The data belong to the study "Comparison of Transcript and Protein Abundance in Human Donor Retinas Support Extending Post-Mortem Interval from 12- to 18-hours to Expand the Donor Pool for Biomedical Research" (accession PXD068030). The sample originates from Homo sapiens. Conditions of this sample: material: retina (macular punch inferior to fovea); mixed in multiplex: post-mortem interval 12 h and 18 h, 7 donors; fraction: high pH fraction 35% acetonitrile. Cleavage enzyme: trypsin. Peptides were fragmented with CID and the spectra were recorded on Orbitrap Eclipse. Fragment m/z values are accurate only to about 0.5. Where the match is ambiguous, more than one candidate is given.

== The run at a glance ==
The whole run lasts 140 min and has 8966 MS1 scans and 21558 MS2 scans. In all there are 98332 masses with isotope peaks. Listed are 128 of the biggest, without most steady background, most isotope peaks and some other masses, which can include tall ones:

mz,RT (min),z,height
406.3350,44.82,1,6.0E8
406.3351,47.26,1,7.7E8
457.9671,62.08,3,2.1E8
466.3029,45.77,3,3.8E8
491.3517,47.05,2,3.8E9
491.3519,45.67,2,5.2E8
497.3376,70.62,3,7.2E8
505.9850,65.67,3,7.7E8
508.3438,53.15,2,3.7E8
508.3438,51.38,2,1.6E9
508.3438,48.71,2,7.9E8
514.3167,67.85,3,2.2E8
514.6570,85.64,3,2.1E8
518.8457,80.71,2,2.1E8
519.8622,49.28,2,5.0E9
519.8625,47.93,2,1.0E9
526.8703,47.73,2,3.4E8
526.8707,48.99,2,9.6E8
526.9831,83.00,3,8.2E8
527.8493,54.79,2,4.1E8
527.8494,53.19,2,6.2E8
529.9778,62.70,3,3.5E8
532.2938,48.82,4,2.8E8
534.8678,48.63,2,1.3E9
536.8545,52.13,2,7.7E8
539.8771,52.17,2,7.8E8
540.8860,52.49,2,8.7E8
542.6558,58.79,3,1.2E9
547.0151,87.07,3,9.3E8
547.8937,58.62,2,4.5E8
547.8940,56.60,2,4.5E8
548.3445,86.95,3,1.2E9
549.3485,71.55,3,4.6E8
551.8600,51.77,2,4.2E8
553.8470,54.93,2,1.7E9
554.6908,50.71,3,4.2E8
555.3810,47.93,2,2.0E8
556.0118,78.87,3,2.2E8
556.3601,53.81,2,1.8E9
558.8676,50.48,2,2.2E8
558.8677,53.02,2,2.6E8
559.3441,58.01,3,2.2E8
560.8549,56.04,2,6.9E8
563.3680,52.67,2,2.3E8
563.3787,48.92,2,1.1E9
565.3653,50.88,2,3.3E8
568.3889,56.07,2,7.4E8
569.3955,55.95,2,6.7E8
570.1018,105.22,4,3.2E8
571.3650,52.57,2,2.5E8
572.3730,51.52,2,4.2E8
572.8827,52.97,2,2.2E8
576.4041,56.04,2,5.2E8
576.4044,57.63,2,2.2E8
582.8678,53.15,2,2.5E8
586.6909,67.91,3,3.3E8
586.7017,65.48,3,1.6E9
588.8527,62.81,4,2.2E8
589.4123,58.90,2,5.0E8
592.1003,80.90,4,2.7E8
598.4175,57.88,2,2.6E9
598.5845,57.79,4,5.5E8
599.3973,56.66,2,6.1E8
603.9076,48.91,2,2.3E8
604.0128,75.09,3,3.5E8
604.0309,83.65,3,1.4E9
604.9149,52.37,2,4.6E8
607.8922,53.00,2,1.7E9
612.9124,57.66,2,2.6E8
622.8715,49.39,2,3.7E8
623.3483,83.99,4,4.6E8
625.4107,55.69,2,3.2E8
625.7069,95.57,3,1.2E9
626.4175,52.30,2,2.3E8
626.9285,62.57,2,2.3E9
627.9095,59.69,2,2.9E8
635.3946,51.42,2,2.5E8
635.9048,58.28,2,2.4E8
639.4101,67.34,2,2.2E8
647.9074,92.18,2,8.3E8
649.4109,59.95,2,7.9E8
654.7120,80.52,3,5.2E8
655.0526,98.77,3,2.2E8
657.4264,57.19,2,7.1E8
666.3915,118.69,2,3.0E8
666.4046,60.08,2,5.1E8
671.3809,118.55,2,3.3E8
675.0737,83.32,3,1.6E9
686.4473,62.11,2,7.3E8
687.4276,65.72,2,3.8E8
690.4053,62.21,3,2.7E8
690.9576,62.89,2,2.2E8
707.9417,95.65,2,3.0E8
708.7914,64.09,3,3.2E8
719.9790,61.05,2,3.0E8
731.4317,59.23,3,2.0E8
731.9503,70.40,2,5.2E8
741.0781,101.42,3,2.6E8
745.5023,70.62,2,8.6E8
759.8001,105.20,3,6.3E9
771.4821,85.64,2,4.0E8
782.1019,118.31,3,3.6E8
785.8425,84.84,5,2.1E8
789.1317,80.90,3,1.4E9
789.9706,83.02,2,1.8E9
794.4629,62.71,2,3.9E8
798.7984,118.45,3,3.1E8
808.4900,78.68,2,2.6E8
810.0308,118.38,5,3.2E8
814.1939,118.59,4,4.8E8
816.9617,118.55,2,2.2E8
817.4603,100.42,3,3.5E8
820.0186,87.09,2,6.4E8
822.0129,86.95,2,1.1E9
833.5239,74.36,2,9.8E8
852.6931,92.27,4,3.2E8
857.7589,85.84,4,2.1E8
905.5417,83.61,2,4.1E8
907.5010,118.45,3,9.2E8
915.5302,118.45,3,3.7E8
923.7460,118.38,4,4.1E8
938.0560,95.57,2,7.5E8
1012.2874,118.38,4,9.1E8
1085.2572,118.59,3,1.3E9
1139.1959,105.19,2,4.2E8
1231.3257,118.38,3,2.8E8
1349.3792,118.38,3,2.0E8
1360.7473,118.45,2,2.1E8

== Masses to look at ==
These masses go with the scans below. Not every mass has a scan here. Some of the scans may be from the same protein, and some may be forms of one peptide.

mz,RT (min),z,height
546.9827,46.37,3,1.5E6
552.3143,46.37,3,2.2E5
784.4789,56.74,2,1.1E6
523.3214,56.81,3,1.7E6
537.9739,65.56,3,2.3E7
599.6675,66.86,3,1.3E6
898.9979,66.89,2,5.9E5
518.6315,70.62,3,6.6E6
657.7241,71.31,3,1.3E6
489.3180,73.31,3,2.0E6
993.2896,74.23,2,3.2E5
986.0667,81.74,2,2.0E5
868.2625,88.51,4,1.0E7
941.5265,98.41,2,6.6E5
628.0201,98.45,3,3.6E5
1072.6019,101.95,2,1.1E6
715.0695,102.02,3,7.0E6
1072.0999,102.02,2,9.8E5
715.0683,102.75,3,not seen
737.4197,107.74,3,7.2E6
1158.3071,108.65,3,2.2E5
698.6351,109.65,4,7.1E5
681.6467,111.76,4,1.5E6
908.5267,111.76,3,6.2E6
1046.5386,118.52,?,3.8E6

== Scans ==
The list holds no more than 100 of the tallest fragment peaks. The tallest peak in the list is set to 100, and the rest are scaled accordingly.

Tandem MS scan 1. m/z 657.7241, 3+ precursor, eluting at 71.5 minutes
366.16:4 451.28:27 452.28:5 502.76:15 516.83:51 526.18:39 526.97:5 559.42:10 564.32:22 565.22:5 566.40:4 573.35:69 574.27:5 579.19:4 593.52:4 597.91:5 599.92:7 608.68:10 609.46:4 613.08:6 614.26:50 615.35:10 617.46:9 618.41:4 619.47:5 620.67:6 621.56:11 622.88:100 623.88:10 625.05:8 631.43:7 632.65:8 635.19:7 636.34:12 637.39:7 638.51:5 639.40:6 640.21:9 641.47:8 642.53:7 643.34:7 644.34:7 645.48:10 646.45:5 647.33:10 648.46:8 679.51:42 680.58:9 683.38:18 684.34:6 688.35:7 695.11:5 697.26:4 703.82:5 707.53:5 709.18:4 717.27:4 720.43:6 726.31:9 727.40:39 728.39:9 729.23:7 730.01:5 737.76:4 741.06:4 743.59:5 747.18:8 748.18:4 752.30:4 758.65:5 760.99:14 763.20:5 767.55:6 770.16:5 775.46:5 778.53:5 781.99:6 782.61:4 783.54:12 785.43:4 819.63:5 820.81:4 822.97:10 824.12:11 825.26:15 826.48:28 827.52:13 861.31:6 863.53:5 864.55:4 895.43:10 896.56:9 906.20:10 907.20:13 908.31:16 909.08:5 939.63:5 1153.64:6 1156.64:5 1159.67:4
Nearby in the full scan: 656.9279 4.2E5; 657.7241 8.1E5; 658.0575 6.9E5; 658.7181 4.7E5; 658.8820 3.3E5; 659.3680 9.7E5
Candidate sequences:
1) [TMTpro]-LFSQDHLVIYK[TMTpro] (secure, 99%)
Source protein: ADP-ribose pyrophosphatase, mitochondrial (NUDT9, Q9BW91)
What each peak is: y1 (451.28); y2 (614.26); y3 (727.40); y4 (826.48); y5 (939.63); b5 (895.43); b6^2+ (516.83); b7^2+ (573.35); b8^2+ (622.88); b9^2+ (679.51); b10^2+ (760.99); b7-18^2+ (564.32); y1 13C (452.28); y2 13C (615.35); y3 13C (728.39); y4 13C (827.52)

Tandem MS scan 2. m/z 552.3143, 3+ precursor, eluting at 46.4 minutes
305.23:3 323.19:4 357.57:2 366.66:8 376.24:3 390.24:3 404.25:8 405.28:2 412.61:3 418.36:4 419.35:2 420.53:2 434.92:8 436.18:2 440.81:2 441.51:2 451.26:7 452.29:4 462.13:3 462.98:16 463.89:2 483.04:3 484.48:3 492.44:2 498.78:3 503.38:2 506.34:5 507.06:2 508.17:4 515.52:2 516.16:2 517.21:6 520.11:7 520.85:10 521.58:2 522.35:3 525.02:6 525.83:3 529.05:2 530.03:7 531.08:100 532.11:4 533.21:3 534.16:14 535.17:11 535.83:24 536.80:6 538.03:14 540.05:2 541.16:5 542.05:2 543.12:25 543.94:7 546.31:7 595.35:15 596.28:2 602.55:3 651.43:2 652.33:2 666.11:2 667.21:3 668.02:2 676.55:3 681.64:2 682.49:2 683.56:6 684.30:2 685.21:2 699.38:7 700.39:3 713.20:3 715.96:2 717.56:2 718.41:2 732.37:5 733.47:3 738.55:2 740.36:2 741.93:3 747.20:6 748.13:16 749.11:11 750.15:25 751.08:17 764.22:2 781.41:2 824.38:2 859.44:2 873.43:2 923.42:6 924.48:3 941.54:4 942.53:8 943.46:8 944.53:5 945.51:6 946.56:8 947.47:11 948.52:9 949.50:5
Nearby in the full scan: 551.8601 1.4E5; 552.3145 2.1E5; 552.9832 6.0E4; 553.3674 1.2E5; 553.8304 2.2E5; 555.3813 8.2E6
Candidate sequences:
1) [TMTpro]-IMM[Oxidation]QVHGSK[TMTpro] (uncertain, 50%)
2) [TMTpro]-IM[Oxidation]MQVHGSK[TMTpro] (uncertain, 45%)
Localization is not certain.
Source protein: Mitochondrial adenyl nucleotide antiporter SLC25A24 (SLC25A24, Q6NUK1)
What each peak is under the best match: y1 (451.26); y3 (595.35); y4 (732.37); y4^2+ (366.66); b1 (418.36); b4 (824.38); b5 (923.42); b6^2+ (531.08); y3 13C (596.28); y4 13C (733.47); b5 13C (924.48)

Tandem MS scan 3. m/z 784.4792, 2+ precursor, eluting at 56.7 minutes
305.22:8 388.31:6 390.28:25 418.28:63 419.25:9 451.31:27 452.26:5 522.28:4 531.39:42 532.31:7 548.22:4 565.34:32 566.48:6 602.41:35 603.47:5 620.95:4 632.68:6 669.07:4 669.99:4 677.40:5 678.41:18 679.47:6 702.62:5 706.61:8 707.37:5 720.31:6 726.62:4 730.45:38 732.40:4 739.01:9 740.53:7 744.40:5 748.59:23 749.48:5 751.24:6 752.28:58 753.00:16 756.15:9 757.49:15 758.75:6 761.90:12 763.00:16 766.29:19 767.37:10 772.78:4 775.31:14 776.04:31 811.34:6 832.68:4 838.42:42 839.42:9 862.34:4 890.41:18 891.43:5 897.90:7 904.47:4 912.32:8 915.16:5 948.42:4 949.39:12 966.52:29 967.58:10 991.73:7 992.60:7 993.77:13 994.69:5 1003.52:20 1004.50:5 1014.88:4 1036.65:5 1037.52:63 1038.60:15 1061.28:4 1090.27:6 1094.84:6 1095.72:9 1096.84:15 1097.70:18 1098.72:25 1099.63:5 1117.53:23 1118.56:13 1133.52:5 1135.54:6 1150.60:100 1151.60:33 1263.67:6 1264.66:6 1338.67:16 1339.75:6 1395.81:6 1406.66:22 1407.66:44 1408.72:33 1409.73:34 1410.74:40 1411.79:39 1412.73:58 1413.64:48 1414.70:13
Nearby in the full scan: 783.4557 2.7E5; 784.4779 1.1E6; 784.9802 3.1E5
Candidate sequences:
1) [TMTpro]-IIAQC[Carbamidomethyl]LNK[TMTpro] (secure, 99%)
Source protein: NADH dehydrogenase [ubiquinone] iron-sulfur protein 2, mitochondrial (NDUFS2, O75306)
What each peak is: y1 (451.31); y2 (565.34); y3 (678.41); y4 (838.42); y5 (966.52); y6 (1037.52); y7 (1150.60); b1 (418.28); b2 (531.39); b3 (602.41); b4 (730.45); b5 (890.41); b6 (1003.52); b7 (1117.53); y5-17 (949.39); y7-17 (1133.52); a1 (390.28); p-18^2+ (775.31); b1 13C (419.25); y1 13C (452.26); b2 13C (532.31); y2 13C (566.48); b3 13C (603.47); y3 13C (679.47); y4 13C (839.42); b5 13C (891.43); y5 13C (967.58); b6 13C (1004.50); y6 13C (1038.60); b7 13C (1118.56); y7 13C (1151.60)

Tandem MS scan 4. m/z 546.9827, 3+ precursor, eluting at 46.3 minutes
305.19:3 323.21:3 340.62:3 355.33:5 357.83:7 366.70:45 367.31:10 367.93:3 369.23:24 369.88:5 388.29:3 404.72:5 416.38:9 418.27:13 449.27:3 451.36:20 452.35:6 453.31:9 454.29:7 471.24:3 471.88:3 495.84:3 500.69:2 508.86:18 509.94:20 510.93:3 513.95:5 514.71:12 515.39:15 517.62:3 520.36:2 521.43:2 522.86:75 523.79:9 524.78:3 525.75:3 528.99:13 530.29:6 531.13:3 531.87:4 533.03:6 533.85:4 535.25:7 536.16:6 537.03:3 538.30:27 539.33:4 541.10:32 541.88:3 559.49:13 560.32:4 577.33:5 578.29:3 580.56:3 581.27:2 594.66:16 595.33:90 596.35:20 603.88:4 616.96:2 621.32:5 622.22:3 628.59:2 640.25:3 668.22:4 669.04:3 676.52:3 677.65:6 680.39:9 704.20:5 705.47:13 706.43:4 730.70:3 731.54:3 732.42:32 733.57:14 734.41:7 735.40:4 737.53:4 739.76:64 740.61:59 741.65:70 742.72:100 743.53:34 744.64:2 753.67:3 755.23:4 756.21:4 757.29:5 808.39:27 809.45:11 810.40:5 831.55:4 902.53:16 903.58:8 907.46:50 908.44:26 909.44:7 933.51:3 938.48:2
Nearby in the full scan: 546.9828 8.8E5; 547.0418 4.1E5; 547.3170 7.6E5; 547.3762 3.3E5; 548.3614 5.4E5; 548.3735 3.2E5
Candidate sequences:
1) [TMTpro]-IMMQVHGSK[TMTpro] (secure, 99%)
Source protein: Mitochondrial adenyl nucleotide antiporter SLC25A24 (SLC25A24, Q6NUK1)
What each peak is: y1 (451.36); y2 (538.30); y3 (595.33); y4 (732.42); y4^2+ (366.70); y5 (831.55); y5^2+ (416.38); b1 (418.27); b3 (680.39); b4 (808.39); b5 (907.46); b6^2+ (522.86); b8^2+ (594.66); y3-18 (577.33); p-18^3+ (541.10); y1 13C (452.35); y2 13C (539.33); y3 13C (596.35); y4 13C (733.57); b4 13C (809.45); b5 13C (908.44)

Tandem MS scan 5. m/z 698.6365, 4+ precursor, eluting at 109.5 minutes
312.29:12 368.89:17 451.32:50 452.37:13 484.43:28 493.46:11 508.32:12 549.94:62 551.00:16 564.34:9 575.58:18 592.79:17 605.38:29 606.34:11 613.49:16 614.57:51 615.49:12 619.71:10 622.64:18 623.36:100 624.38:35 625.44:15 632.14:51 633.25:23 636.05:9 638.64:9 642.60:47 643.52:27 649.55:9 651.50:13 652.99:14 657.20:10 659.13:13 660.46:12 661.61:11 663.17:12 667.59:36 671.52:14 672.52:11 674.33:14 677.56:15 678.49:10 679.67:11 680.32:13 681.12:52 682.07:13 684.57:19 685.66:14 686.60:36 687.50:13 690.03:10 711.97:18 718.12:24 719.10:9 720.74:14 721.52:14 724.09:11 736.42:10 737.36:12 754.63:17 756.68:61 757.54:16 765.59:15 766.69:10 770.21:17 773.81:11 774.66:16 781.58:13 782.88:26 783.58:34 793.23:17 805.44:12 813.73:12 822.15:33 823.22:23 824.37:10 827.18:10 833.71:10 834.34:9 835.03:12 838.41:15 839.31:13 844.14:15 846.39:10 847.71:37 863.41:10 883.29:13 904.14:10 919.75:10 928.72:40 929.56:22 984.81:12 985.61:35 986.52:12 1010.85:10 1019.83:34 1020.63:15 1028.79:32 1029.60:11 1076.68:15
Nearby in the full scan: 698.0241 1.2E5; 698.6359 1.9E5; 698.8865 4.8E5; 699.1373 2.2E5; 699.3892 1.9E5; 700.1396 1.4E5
Candidate sequences:
1) [TMTpro]-M[Oxidation]WVTFLEGSSALNVLSLN[Deamidated]GK[TMTpro] (secure, 98%)
Source protein: Synaptojanin-1 (SYNJ1, O43426)
What each peak is: y1 (451.32); y2 (508.32); y3 (623.36); y4 (736.42); y9^2+ (632.14); y10^2+ (667.59); y12^2+ (754.63); y14^2+ (847.71); y15^2+ (904.14); b3 (737.36); b4 (838.41); b11^2+ (765.59); b12^2+ (822.15); b14^2+ (928.72); b16^2+ (1028.79); y3 13C (624.38)

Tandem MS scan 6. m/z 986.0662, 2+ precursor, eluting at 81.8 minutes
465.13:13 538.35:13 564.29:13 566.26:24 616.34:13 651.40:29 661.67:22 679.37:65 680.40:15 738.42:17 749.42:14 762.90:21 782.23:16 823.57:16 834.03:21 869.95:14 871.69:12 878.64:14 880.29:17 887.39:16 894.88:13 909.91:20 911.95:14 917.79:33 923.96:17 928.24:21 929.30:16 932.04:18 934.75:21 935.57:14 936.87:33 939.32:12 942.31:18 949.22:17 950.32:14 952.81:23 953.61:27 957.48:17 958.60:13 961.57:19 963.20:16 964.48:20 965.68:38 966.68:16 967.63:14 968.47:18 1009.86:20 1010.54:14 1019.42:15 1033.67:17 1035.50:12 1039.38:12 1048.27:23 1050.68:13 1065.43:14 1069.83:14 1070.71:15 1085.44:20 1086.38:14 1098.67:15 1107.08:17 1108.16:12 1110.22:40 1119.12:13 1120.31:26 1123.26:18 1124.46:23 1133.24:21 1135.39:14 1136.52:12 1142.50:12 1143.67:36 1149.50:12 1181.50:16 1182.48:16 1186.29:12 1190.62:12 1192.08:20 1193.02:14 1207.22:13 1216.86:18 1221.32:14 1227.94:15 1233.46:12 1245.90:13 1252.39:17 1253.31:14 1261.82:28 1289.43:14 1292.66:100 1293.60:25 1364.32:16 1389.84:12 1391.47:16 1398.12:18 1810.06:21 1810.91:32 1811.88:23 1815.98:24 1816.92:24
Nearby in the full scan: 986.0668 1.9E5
Candidate sequences:
1) [TMTpro]-C[Carbamidomethyl]TLPWGTLSSLK[TMTpro] (secure, 99%)
Source protein: Lysine-specific demethylase RSBN1L (RSBN1L, Q6PCB5)
What each peak is: y2 (564.29); y3 (651.40); y4 (738.42); y9 (1292.66); b1 (465.13); b2 (566.26); b3 (679.37); b6 (1019.42); a2 (538.35); b3 13C (680.40); y9 13C (1293.60)

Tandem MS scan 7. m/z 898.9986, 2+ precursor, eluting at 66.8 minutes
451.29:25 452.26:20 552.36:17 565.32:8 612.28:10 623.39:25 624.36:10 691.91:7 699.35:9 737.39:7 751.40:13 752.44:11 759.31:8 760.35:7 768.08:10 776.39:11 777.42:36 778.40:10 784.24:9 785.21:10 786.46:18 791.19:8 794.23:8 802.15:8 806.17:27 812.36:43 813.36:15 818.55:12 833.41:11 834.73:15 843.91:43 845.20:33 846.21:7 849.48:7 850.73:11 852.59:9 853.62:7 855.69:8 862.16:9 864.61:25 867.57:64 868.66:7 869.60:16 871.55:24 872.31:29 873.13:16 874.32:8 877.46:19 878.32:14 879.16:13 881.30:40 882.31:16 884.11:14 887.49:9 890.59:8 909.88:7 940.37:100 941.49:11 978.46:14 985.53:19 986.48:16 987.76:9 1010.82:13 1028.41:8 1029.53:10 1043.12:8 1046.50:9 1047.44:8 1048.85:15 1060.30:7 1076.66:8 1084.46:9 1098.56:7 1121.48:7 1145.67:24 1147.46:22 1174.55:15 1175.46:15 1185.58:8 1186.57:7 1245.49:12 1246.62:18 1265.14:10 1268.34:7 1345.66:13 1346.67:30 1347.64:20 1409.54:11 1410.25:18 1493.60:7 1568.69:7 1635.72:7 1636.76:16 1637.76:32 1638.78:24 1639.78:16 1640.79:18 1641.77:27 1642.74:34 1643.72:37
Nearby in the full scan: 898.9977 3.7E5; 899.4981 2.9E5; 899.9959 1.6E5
Candidate sequences:
1) [TMTpro]-FC[Carbamidomethyl]SLSFQATK[TMTpro] (secure, 99%)
Source protein: Tudor domain-containing protein 7 (TDRD7, Q8NHU6)
What each peak is: y1 (451.29); y2 (552.36); y3 (623.39); y4 (751.40); y6 (985.53); y7 (1098.56); y8 (1185.58); y9 (1345.66); b1 (452.26); b2 (612.28); b3 (699.35); b4 (812.36); b6 (1046.50); b7 (1174.55); b8 (1245.49); b9 (1346.67); b6-18 (1028.41); y3 13C (624.36); b4 13C (813.36); b6 13C (1047.44); y8 13C (1186.57); b9 13C (1347.64)

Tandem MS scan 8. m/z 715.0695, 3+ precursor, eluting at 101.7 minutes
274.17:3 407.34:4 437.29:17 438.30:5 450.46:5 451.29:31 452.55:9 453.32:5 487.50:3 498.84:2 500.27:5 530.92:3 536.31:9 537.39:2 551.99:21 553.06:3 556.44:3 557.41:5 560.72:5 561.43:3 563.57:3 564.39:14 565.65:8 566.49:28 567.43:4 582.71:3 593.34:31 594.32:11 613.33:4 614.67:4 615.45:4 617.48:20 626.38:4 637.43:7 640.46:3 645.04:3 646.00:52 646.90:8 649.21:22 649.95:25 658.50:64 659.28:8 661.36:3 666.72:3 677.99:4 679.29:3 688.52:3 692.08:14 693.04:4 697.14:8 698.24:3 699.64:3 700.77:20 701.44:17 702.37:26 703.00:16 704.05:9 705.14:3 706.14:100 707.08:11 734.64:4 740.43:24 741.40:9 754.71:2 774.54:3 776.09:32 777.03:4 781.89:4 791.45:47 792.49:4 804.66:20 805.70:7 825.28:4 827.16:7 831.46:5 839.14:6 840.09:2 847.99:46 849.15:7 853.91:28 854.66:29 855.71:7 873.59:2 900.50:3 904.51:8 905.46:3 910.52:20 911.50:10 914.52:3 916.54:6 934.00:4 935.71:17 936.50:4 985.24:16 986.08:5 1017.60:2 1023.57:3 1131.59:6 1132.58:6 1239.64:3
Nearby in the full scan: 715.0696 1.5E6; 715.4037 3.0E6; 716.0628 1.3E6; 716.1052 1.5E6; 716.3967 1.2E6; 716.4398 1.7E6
Candidate sequences:
1) [TMTpro]-VVQC[Carbamidomethyl]ISELGIFGVYVR (probable, 90%)
Source protein: Glutathione synthetase (GSS, P48637)
What each peak is: y2 (274.17); y3 (437.29); y4 (536.31); y5 (593.34); y6 (740.43); y8 (910.52); y9 (1023.57); y11 (1239.64); b4 (791.45); b5 (904.51); b8^2+ (617.48); b9^2+ (646.00); b10^2+ (702.37); b11^2+ (776.09); b12^2+ (804.66); b13^2+ (853.91); b14^2+ (935.71); b15^2+ (985.24); y3 13C (438.30); y4 13C (537.39); y5 13C (594.32); y6 13C (741.40); b4 13C (792.49); b5 13C (905.46); y8 13C (911.50)

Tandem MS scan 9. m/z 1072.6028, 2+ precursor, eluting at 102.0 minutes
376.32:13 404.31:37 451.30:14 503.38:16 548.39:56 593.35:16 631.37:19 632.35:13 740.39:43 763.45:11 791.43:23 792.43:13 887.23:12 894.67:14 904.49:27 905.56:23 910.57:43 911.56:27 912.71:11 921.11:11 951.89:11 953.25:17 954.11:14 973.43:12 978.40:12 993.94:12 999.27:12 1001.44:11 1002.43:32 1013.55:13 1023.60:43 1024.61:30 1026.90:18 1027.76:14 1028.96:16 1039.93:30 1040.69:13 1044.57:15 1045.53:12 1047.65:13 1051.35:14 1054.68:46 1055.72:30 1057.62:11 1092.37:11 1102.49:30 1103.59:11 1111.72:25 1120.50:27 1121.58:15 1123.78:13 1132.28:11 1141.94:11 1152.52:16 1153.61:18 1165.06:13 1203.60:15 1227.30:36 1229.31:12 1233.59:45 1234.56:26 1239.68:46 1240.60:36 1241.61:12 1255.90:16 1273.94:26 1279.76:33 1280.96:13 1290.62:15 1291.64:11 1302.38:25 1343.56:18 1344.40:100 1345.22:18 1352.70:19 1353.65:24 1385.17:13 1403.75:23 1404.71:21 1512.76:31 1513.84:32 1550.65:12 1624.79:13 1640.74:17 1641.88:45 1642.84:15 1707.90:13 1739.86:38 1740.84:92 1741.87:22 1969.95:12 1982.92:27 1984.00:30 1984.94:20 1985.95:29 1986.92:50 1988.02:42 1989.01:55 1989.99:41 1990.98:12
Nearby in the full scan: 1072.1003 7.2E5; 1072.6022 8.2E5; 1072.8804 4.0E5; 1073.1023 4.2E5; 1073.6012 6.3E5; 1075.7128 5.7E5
Candidate sequences:
1) [TMTpro]-VVQC[Carbamidomethyl]ISELGIFGVYVR with an M+1 precursor (secure, 99%)
Source protein: Glutathione synthetase (GSS, P48637)
What each peak is: y5 (593.35); y6 (740.39); y8 (910.57); y9 (1023.60); y10 (1152.52); y11 (1239.68); y12 (1352.70); y13 (1512.76); y14 (1640.74); y15 (1739.86); b1 (404.31); b2 (503.38); b3 (631.37); b4 (791.43); b5 (904.49); b7 (1120.50); b8 (1233.59); b9 (1290.62); b10 (1403.75); b7-18 (1102.49); a1 (376.32); a4 (763.45); b4 13C (792.43); y8 13C (911.56); y9 13C (1024.61); b7 13C (1121.58); b8 13C (1234.56); y11 13C (1240.60); b9 13C (1291.64); b10 13C (1404.71); y13 13C (1513.84)

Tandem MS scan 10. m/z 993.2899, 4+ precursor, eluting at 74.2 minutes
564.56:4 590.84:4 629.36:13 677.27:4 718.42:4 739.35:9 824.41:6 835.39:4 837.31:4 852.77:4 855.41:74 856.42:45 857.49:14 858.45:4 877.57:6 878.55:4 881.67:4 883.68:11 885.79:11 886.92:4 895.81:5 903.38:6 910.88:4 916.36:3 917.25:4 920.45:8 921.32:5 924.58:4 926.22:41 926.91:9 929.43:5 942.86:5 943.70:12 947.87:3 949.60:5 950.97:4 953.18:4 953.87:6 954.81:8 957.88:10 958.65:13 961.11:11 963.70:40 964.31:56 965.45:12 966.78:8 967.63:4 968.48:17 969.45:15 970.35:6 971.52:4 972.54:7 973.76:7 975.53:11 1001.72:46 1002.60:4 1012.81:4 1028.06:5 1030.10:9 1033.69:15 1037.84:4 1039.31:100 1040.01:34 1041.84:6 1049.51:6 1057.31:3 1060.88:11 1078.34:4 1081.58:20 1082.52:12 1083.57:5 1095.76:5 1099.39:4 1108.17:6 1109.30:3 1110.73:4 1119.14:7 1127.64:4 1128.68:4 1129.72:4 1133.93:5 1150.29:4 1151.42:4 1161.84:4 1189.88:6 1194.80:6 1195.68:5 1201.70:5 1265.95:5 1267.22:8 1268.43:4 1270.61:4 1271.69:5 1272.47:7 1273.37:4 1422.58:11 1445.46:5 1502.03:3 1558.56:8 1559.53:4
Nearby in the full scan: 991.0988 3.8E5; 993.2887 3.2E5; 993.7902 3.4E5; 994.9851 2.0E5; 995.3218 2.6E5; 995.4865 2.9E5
Candidate sequences:
1) [TMTpro]-VIC[Carbamidomethyl]ILSHPIK[TMTpro]N[Deamidated]TNDANSC[Carbamidomethyl]QIIIPQNQVNR with an M+1 precursor (outside chance, 30%)
2) [TMTpro]-VIC[Carbamidomethyl]ILSHPIK[TMTpro]NTN[Deamidated]DANSC[Carbamidomethyl]QIIIPQNQVNR with an M+1 precursor (outside chance, 25%)
3) [TMTpro]-VIC[Carbamidomethyl]ILSHPIK[TMTpro]NTNDAN[Deamidated]SC[Carbamidomethyl]QIIIPQNQVNR with an M+1 precursor (outside chance, 5%)
Source protein: Rab GDP dissociation inhibitor beta (GDI2, P50395), if the peptide is right
What each peak is under the best match: y7 (855.41); y8 (968.48); y9 (1081.58); y25^3+ (1060.88); b3 (677.27); b7 (1127.64); b10^2+ (885.79); b14^3+ (739.35); b19^3+ (926.22); b20^3+ (963.70); b22^3+ (1039.31); y16-17^2+ or y16-18^2+ (926.91); y7 13C (856.42); y9 13C (1082.52)

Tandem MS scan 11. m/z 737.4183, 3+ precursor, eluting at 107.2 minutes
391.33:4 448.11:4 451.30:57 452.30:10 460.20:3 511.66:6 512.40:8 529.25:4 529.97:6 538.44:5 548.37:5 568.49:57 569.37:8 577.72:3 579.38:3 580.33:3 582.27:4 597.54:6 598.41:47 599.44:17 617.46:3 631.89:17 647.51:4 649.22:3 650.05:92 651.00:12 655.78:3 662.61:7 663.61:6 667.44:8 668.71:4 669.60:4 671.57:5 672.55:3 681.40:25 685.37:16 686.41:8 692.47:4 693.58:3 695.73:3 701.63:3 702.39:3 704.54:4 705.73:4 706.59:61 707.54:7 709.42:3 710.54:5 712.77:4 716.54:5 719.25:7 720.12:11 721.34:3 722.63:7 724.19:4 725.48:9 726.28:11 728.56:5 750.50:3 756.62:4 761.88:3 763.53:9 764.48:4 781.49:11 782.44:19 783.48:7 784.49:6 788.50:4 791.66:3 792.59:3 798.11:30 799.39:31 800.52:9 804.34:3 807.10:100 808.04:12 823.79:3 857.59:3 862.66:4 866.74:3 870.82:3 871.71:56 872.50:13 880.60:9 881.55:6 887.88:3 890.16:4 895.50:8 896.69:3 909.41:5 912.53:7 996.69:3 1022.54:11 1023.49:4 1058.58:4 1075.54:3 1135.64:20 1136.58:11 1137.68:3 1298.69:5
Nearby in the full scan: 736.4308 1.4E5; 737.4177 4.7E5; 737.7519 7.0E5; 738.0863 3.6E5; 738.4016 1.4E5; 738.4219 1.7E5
Candidate sequences:
1) [TMTpro]-QFDDVLIYLNSFK[TMTpro] (secure, 99%)
Source protein: Intraflagellar transport protein 56 (IFT56, A0AVF1)
What each peak is: y1 (451.30); y2 (598.41); y3 (685.37); y4 (799.39); y5 (912.53); y6 (1075.54); b5 (909.41); b6 (1022.54); b7 (1135.64); b7^2+ (568.49); b8 (1298.69); b8^2+ (650.05); b9^2+ (706.59); b10^2+ (763.53); b11^2+ (807.10); y4-18 (781.49); y4-17 (782.44); y5-17 (895.50); b11-18^2+ (798.11); b12-18^2+ (871.71); y3-18 or a3 (667.44); b12^2+ or y12-18^2+ (880.60); y1 13C (452.30); y2 13C (599.44); y3 13C (686.41); y4-17 13C (783.48); y4 13C (800.52); y5-17 13C (896.69); b6 13C (1023.49); b7 13C (1136.58)

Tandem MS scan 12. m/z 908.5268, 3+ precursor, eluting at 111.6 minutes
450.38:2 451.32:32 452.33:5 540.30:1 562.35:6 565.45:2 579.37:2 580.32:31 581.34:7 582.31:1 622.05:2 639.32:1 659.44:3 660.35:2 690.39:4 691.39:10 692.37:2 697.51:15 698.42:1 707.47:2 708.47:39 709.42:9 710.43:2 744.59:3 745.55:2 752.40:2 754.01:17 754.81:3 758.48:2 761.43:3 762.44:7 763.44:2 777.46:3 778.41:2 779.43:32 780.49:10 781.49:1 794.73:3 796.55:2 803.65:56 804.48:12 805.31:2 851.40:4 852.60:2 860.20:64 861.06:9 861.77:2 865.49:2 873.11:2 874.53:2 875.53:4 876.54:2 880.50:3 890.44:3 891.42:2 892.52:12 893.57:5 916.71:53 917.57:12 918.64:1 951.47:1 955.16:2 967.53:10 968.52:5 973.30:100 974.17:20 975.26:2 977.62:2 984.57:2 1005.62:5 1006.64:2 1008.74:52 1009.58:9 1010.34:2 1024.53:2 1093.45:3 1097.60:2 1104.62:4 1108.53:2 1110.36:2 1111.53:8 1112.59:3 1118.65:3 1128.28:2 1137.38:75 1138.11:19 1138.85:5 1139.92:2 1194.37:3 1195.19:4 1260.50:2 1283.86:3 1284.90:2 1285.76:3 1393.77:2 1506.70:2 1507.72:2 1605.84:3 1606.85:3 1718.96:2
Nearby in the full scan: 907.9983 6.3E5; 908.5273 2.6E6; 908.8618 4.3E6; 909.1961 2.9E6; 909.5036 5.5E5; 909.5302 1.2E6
Candidate sequences:
1) [TMTpro]-AWELYGSPNALVLLIAQEK[TMTpro] (secure, 99%)
Source protein: Glutathione synthetase (GSS, P48637)
What each peak is: y1 (451.32); y2 (580.32); y3 (708.47); y4 (779.43); y5 (892.52); y6 (1005.62); y7 (1118.65); b3 (691.39); b5 (967.53); b6 (1024.53); b7 (1111.53); b10^2+ (697.51); b11 (1506.70); b11^2+ (754.01); b12 (1605.84); b12^2+ (803.65); b13 (1718.96); b13^2+ (860.20); b14^2+ (916.71); b15^2+ (973.30); b16^2+ (1008.74); b18^2+ (1137.38); y3-18 (690.39); y4-18 (761.43); y4-17 (762.44); y5-17 (875.53); y1 13C (452.33); y2 13C (581.34); b3 13C (692.37); y3 13C (709.42); y4-17 13C (763.44); y4 13C (780.49); y5-17 13C (876.54); y5 13C (893.57); b5 13C (968.52); y6 13C (1006.64); b7 13C (1112.59); b11 13C (1507.72); b12 13C (1606.85)

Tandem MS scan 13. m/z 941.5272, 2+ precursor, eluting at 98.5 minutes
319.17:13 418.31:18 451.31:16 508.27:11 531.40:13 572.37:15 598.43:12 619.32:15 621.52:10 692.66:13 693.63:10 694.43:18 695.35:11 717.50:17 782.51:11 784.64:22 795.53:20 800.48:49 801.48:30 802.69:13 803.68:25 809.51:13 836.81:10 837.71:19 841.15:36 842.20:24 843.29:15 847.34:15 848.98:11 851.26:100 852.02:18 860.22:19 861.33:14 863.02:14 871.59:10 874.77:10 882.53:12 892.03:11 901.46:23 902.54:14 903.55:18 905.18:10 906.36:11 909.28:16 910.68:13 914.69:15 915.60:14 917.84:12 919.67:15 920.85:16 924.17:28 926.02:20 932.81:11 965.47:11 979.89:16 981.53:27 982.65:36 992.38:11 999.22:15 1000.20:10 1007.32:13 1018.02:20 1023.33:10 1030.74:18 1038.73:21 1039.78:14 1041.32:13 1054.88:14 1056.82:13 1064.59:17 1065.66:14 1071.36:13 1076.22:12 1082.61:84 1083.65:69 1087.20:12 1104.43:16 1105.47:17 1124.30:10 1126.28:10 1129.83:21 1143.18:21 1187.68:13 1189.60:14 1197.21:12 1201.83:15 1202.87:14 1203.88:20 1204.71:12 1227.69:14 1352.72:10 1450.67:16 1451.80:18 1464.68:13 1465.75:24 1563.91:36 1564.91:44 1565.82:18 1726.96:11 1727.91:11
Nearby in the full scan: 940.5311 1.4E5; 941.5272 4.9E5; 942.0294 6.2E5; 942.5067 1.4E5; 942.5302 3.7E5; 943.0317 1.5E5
Candidate sequences:
1) [TMTpro]-ILYTWTPGTLLHY (secure, 99%)
Source protein: Synaptojanin-1 (SYNJ1, O43426)
What each peak is: y2 (319.17); y7 (800.48); y8 (901.46); y8^2+ (451.31); y12 (1464.68); b1 (418.31); b2 (531.40); b3 (694.43); b4 (795.53); b5 (981.53); b6 (1082.61); b11 (1563.91); b12^2+ (851.26); b6-18 (1064.59); p-18^2+ (932.81); b3 13C (695.35); y7 13C (801.48); y8 13C (902.54); b6-18 13C (1065.66); b6 13C (1083.65); b11 13C (1564.91)

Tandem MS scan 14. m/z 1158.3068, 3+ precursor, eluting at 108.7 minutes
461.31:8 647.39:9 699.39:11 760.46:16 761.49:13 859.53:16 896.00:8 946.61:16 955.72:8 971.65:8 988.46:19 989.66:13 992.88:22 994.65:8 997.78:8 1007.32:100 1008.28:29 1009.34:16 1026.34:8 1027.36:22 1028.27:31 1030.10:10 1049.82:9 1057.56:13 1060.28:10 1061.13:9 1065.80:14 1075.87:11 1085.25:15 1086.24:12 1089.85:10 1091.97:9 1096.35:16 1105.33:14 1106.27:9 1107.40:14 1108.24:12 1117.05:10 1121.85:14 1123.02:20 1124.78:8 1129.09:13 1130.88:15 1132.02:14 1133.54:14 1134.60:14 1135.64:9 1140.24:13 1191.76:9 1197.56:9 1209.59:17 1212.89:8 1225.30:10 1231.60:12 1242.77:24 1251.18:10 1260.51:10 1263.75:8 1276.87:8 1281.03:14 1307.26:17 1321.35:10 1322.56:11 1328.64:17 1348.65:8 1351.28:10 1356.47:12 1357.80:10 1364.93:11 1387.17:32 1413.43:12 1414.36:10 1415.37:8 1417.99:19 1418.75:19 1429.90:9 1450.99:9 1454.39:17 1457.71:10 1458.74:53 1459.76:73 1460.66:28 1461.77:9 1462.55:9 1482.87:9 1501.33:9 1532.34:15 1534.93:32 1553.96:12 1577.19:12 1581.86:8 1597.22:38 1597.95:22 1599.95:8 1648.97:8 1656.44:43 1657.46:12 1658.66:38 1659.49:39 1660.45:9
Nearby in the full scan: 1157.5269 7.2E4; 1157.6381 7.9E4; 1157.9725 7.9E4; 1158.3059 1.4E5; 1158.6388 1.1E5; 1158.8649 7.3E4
Candidate sequences:
1) [TMTpro]-VGWLVEWQDYK[TMTpro]PVEYTAVSVLAGPR with an M+2 precursor (probable, 85%)
2) [TMTpro]-VGWLVEWQ[Deamidated]DYK[TMTpro]PVEYTAVSVLAGPR with an M+1 precursor (outside chance, 15%)
The extra dalton could be deamidation or an isotope peak.
Source protein: ADP-ribose pyrophosphatase, mitochondrial (NUDT9, Q9BW91)
What each peak is under the best match: y7 (699.39); y11 (1133.54); y14 (1458.74); y17^2+ (1085.25); y21^2+ (1356.47); b2 (461.31); b3 (647.39); b4 (760.46); b5 (859.53); b6 (988.46); b11^2+ (1007.32); b13^2+ (1105.33); b15^2+ (1251.18); b18^2+ (1387.17); b24^2+ (1648.97)

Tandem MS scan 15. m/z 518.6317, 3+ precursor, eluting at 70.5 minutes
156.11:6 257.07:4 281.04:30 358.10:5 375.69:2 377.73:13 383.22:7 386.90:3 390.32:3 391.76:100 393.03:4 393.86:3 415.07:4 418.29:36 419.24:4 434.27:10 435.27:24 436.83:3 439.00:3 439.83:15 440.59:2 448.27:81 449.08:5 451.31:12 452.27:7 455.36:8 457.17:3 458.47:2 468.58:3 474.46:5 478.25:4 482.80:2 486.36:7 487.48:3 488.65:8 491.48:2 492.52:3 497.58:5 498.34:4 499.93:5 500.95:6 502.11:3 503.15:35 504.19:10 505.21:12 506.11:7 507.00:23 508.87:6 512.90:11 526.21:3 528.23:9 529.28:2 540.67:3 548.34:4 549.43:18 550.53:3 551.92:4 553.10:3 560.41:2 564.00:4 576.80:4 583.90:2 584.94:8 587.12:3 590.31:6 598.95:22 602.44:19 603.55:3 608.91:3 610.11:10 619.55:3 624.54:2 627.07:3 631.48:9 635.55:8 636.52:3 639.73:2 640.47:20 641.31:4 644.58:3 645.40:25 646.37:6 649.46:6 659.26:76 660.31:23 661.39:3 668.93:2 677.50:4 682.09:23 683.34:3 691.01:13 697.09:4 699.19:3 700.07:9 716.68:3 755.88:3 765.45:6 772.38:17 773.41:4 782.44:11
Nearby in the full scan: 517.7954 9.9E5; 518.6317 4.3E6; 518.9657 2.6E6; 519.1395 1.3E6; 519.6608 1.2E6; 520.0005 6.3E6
Candidate sequences:
1) [TMTpro]-LLNHIMAVTTH (secure, 99%)
Source protein: NADH dehydrogenase [ubiquinone] iron-sulfur protein 2, mitochondrial (NDUFS2, O75306)
What each peak is: y1 (156.11); y2 (257.07); y3 (358.10); y4 (457.17); y5 (528.23); y6 (659.26); y7 (772.38); b1 (418.29); b3 (645.40); b4 (782.44); b4^2+ (391.76); b5^2+ (448.27); b7^2+ (549.43); b8^2+ (598.95); b10^2+ (700.07); y7-18^2+ (377.73); b9-18^2+ (640.47); b10-18^2+ (691.01); a1 (390.32); b1 13C (419.24); y5 13C (529.28); b3 13C (646.37); y6 13C (660.31); y7 13C (773.41)

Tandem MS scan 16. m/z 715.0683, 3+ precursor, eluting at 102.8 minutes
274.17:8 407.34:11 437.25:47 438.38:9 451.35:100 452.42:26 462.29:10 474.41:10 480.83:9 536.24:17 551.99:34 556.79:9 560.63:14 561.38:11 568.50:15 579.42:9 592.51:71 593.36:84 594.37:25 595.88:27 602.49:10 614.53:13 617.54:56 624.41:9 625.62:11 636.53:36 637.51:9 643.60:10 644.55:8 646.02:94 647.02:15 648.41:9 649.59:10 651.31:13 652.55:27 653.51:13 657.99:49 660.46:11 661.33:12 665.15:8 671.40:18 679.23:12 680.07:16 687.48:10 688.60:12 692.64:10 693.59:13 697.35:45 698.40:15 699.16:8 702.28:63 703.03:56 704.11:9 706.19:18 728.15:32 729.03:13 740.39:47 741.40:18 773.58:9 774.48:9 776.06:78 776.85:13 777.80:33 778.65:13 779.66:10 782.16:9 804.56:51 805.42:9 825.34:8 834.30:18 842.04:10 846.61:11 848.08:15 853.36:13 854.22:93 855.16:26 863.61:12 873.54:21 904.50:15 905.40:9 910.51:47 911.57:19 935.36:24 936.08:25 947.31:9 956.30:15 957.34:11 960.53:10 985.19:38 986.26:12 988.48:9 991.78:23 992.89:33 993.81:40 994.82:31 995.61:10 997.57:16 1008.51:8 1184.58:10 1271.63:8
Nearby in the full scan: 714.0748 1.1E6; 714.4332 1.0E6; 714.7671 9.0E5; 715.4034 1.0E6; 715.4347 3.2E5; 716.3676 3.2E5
Same precursor as scan 8. The peaks in common include that scan's b13^2+, b15^2+, y2, y3, y4, y5, y6 and y8.
Candidate sequences:
1) [TMTpro]-VVQC[Carbamidomethyl]ISELGIFGVYVR (probable, 90%)
Source protein: Glutathione synthetase (GSS, P48637)
What each peak is: y2 (274.17); y3 (437.25); y4 (536.24); y5 (593.36); y6 (740.39); y7 (853.36); y8 (910.51); b5 (904.50); b8^2+ (617.54); b9^2+ (646.02); b10^2+ (702.28); b11^2+ (776.06); b12^2+ (804.56); b13^2+ (854.22); b15^2+ (985.19); y3 13C (438.38); y5 13C (594.37); y6 13C (741.40); b5 13C (905.40); y8 13C (911.57)

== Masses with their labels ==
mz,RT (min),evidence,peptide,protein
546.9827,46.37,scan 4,[TMTpro]-IMMQVHGSK[TMTpro],SLC25A24
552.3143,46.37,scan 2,[TMTpro]-IMM[Oxidation]QVHGSK[TMTpro] (site uncertain),SLC25A24
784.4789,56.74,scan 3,[TMTpro]-IIAQC[Carbamidomethyl]LNK[TMTpro],NDUFS2
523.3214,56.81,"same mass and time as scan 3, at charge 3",[TMTpro]-IIAQC[Carbamidomethyl]LNK[TMTpro],NDUFS2
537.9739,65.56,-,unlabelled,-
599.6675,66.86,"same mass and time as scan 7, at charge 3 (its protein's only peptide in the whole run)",[TMTpro]-FC[Carbamidomethyl]SLSFQATK[TMTpro],TDRD7 (rests on one peptide)
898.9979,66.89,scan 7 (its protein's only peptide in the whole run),[TMTpro]-FC[Carbamidomethyl]SLSFQATK[TMTpro],TDRD7 (rests on one peptide)
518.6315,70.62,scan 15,[TMTpro]-LLNHIMAVTTH,NDUFS2
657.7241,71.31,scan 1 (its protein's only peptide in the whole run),[TMTpro]-LFSQDHLVIYK[TMTpro],NUDT9 (rests on one peptide)
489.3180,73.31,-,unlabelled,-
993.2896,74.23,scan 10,[TMTpro]-VIC[Carbamidomethyl]ILSHPIK[TMTpro]N[Deamidated]TNDANSC[Carbamidomethyl]QIIIPQNQVNR with an M+1 precursor (only a guess),"GDI2, if the peptide is right"
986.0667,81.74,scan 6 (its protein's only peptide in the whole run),[TMTpro]-C[Carbamidomethyl]TLPWGTLSSLK[TMTpro],RSBN1L (rests on one peptide)
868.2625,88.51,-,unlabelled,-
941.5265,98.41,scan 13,[TMTpro]-ILYTWTPGTLLHY,SYNJ1
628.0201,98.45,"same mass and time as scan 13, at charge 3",[TMTpro]-ILYTWTPGTLLHY,SYNJ1
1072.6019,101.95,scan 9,[TMTpro]-VVQC[Carbamidomethyl]ISELGIFGVYVR with an M+1 precursor,GSS
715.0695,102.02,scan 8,[TMTpro]-VVQC[Carbamidomethyl]ISELGIFGVYVR,GSS
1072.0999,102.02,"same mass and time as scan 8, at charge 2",[TMTpro]-VVQC[Carbamidomethyl]ISELGIFGVYVR,GSS
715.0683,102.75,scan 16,[TMTpro]-VVQC[Carbamidomethyl]ISELGIFGVYVR,GSS
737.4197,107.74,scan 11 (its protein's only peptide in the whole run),[TMTpro]-QFDDVLIYLNSFK[TMTpro],IFT56 (rests on one peptide)
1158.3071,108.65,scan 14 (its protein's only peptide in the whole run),[TMTpro]-VGWLVEWQDYK[TMTpro]PVEYTAVSVLAGPR with an M+2 precursor,NUDT9 (rests on one peptide)
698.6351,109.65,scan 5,[TMTpro]-M[Oxidation]WVTFLEGSSALNVLSLN[Deamidated]GK[TMTpro],SYNJ1
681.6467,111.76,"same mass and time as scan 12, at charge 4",[TMTpro]-AWELYGSPNALVLLIAQEK[TMTpro],GSS
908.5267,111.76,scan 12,[TMTpro]-AWELYGSPNALVLLIAQEK[TMTpro],GSS
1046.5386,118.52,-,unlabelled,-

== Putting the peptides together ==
- Scans 1 and 14: 2 peptides of ADP-ribose pyrophosphatase, mitochondrial (NUDT9, Q9BW91). These scans cover residues 85-109 and 256-266 of its 350 residues.
- Scans 3 and 15: 2 peptides of NADH dehydrogenase [ubiquinone] iron-sulfur protein 2, mitochondrial (NDUFS2, O75306). These scans cover residues 180-190 and 343-350 of its 463 residues.
- Scans 5 and 13: 2 peptides of Synaptojanin-1 (SYNJ1, O43426). These scans cover residues 837-849 and 938-957 of its 1573 residues.
- Scans 8, 9, 12 and 16: 2 peptides of Glutathione synthetase (GSS, P48637). These scans cover residues 195-213 and 419-434 of its 474 residues.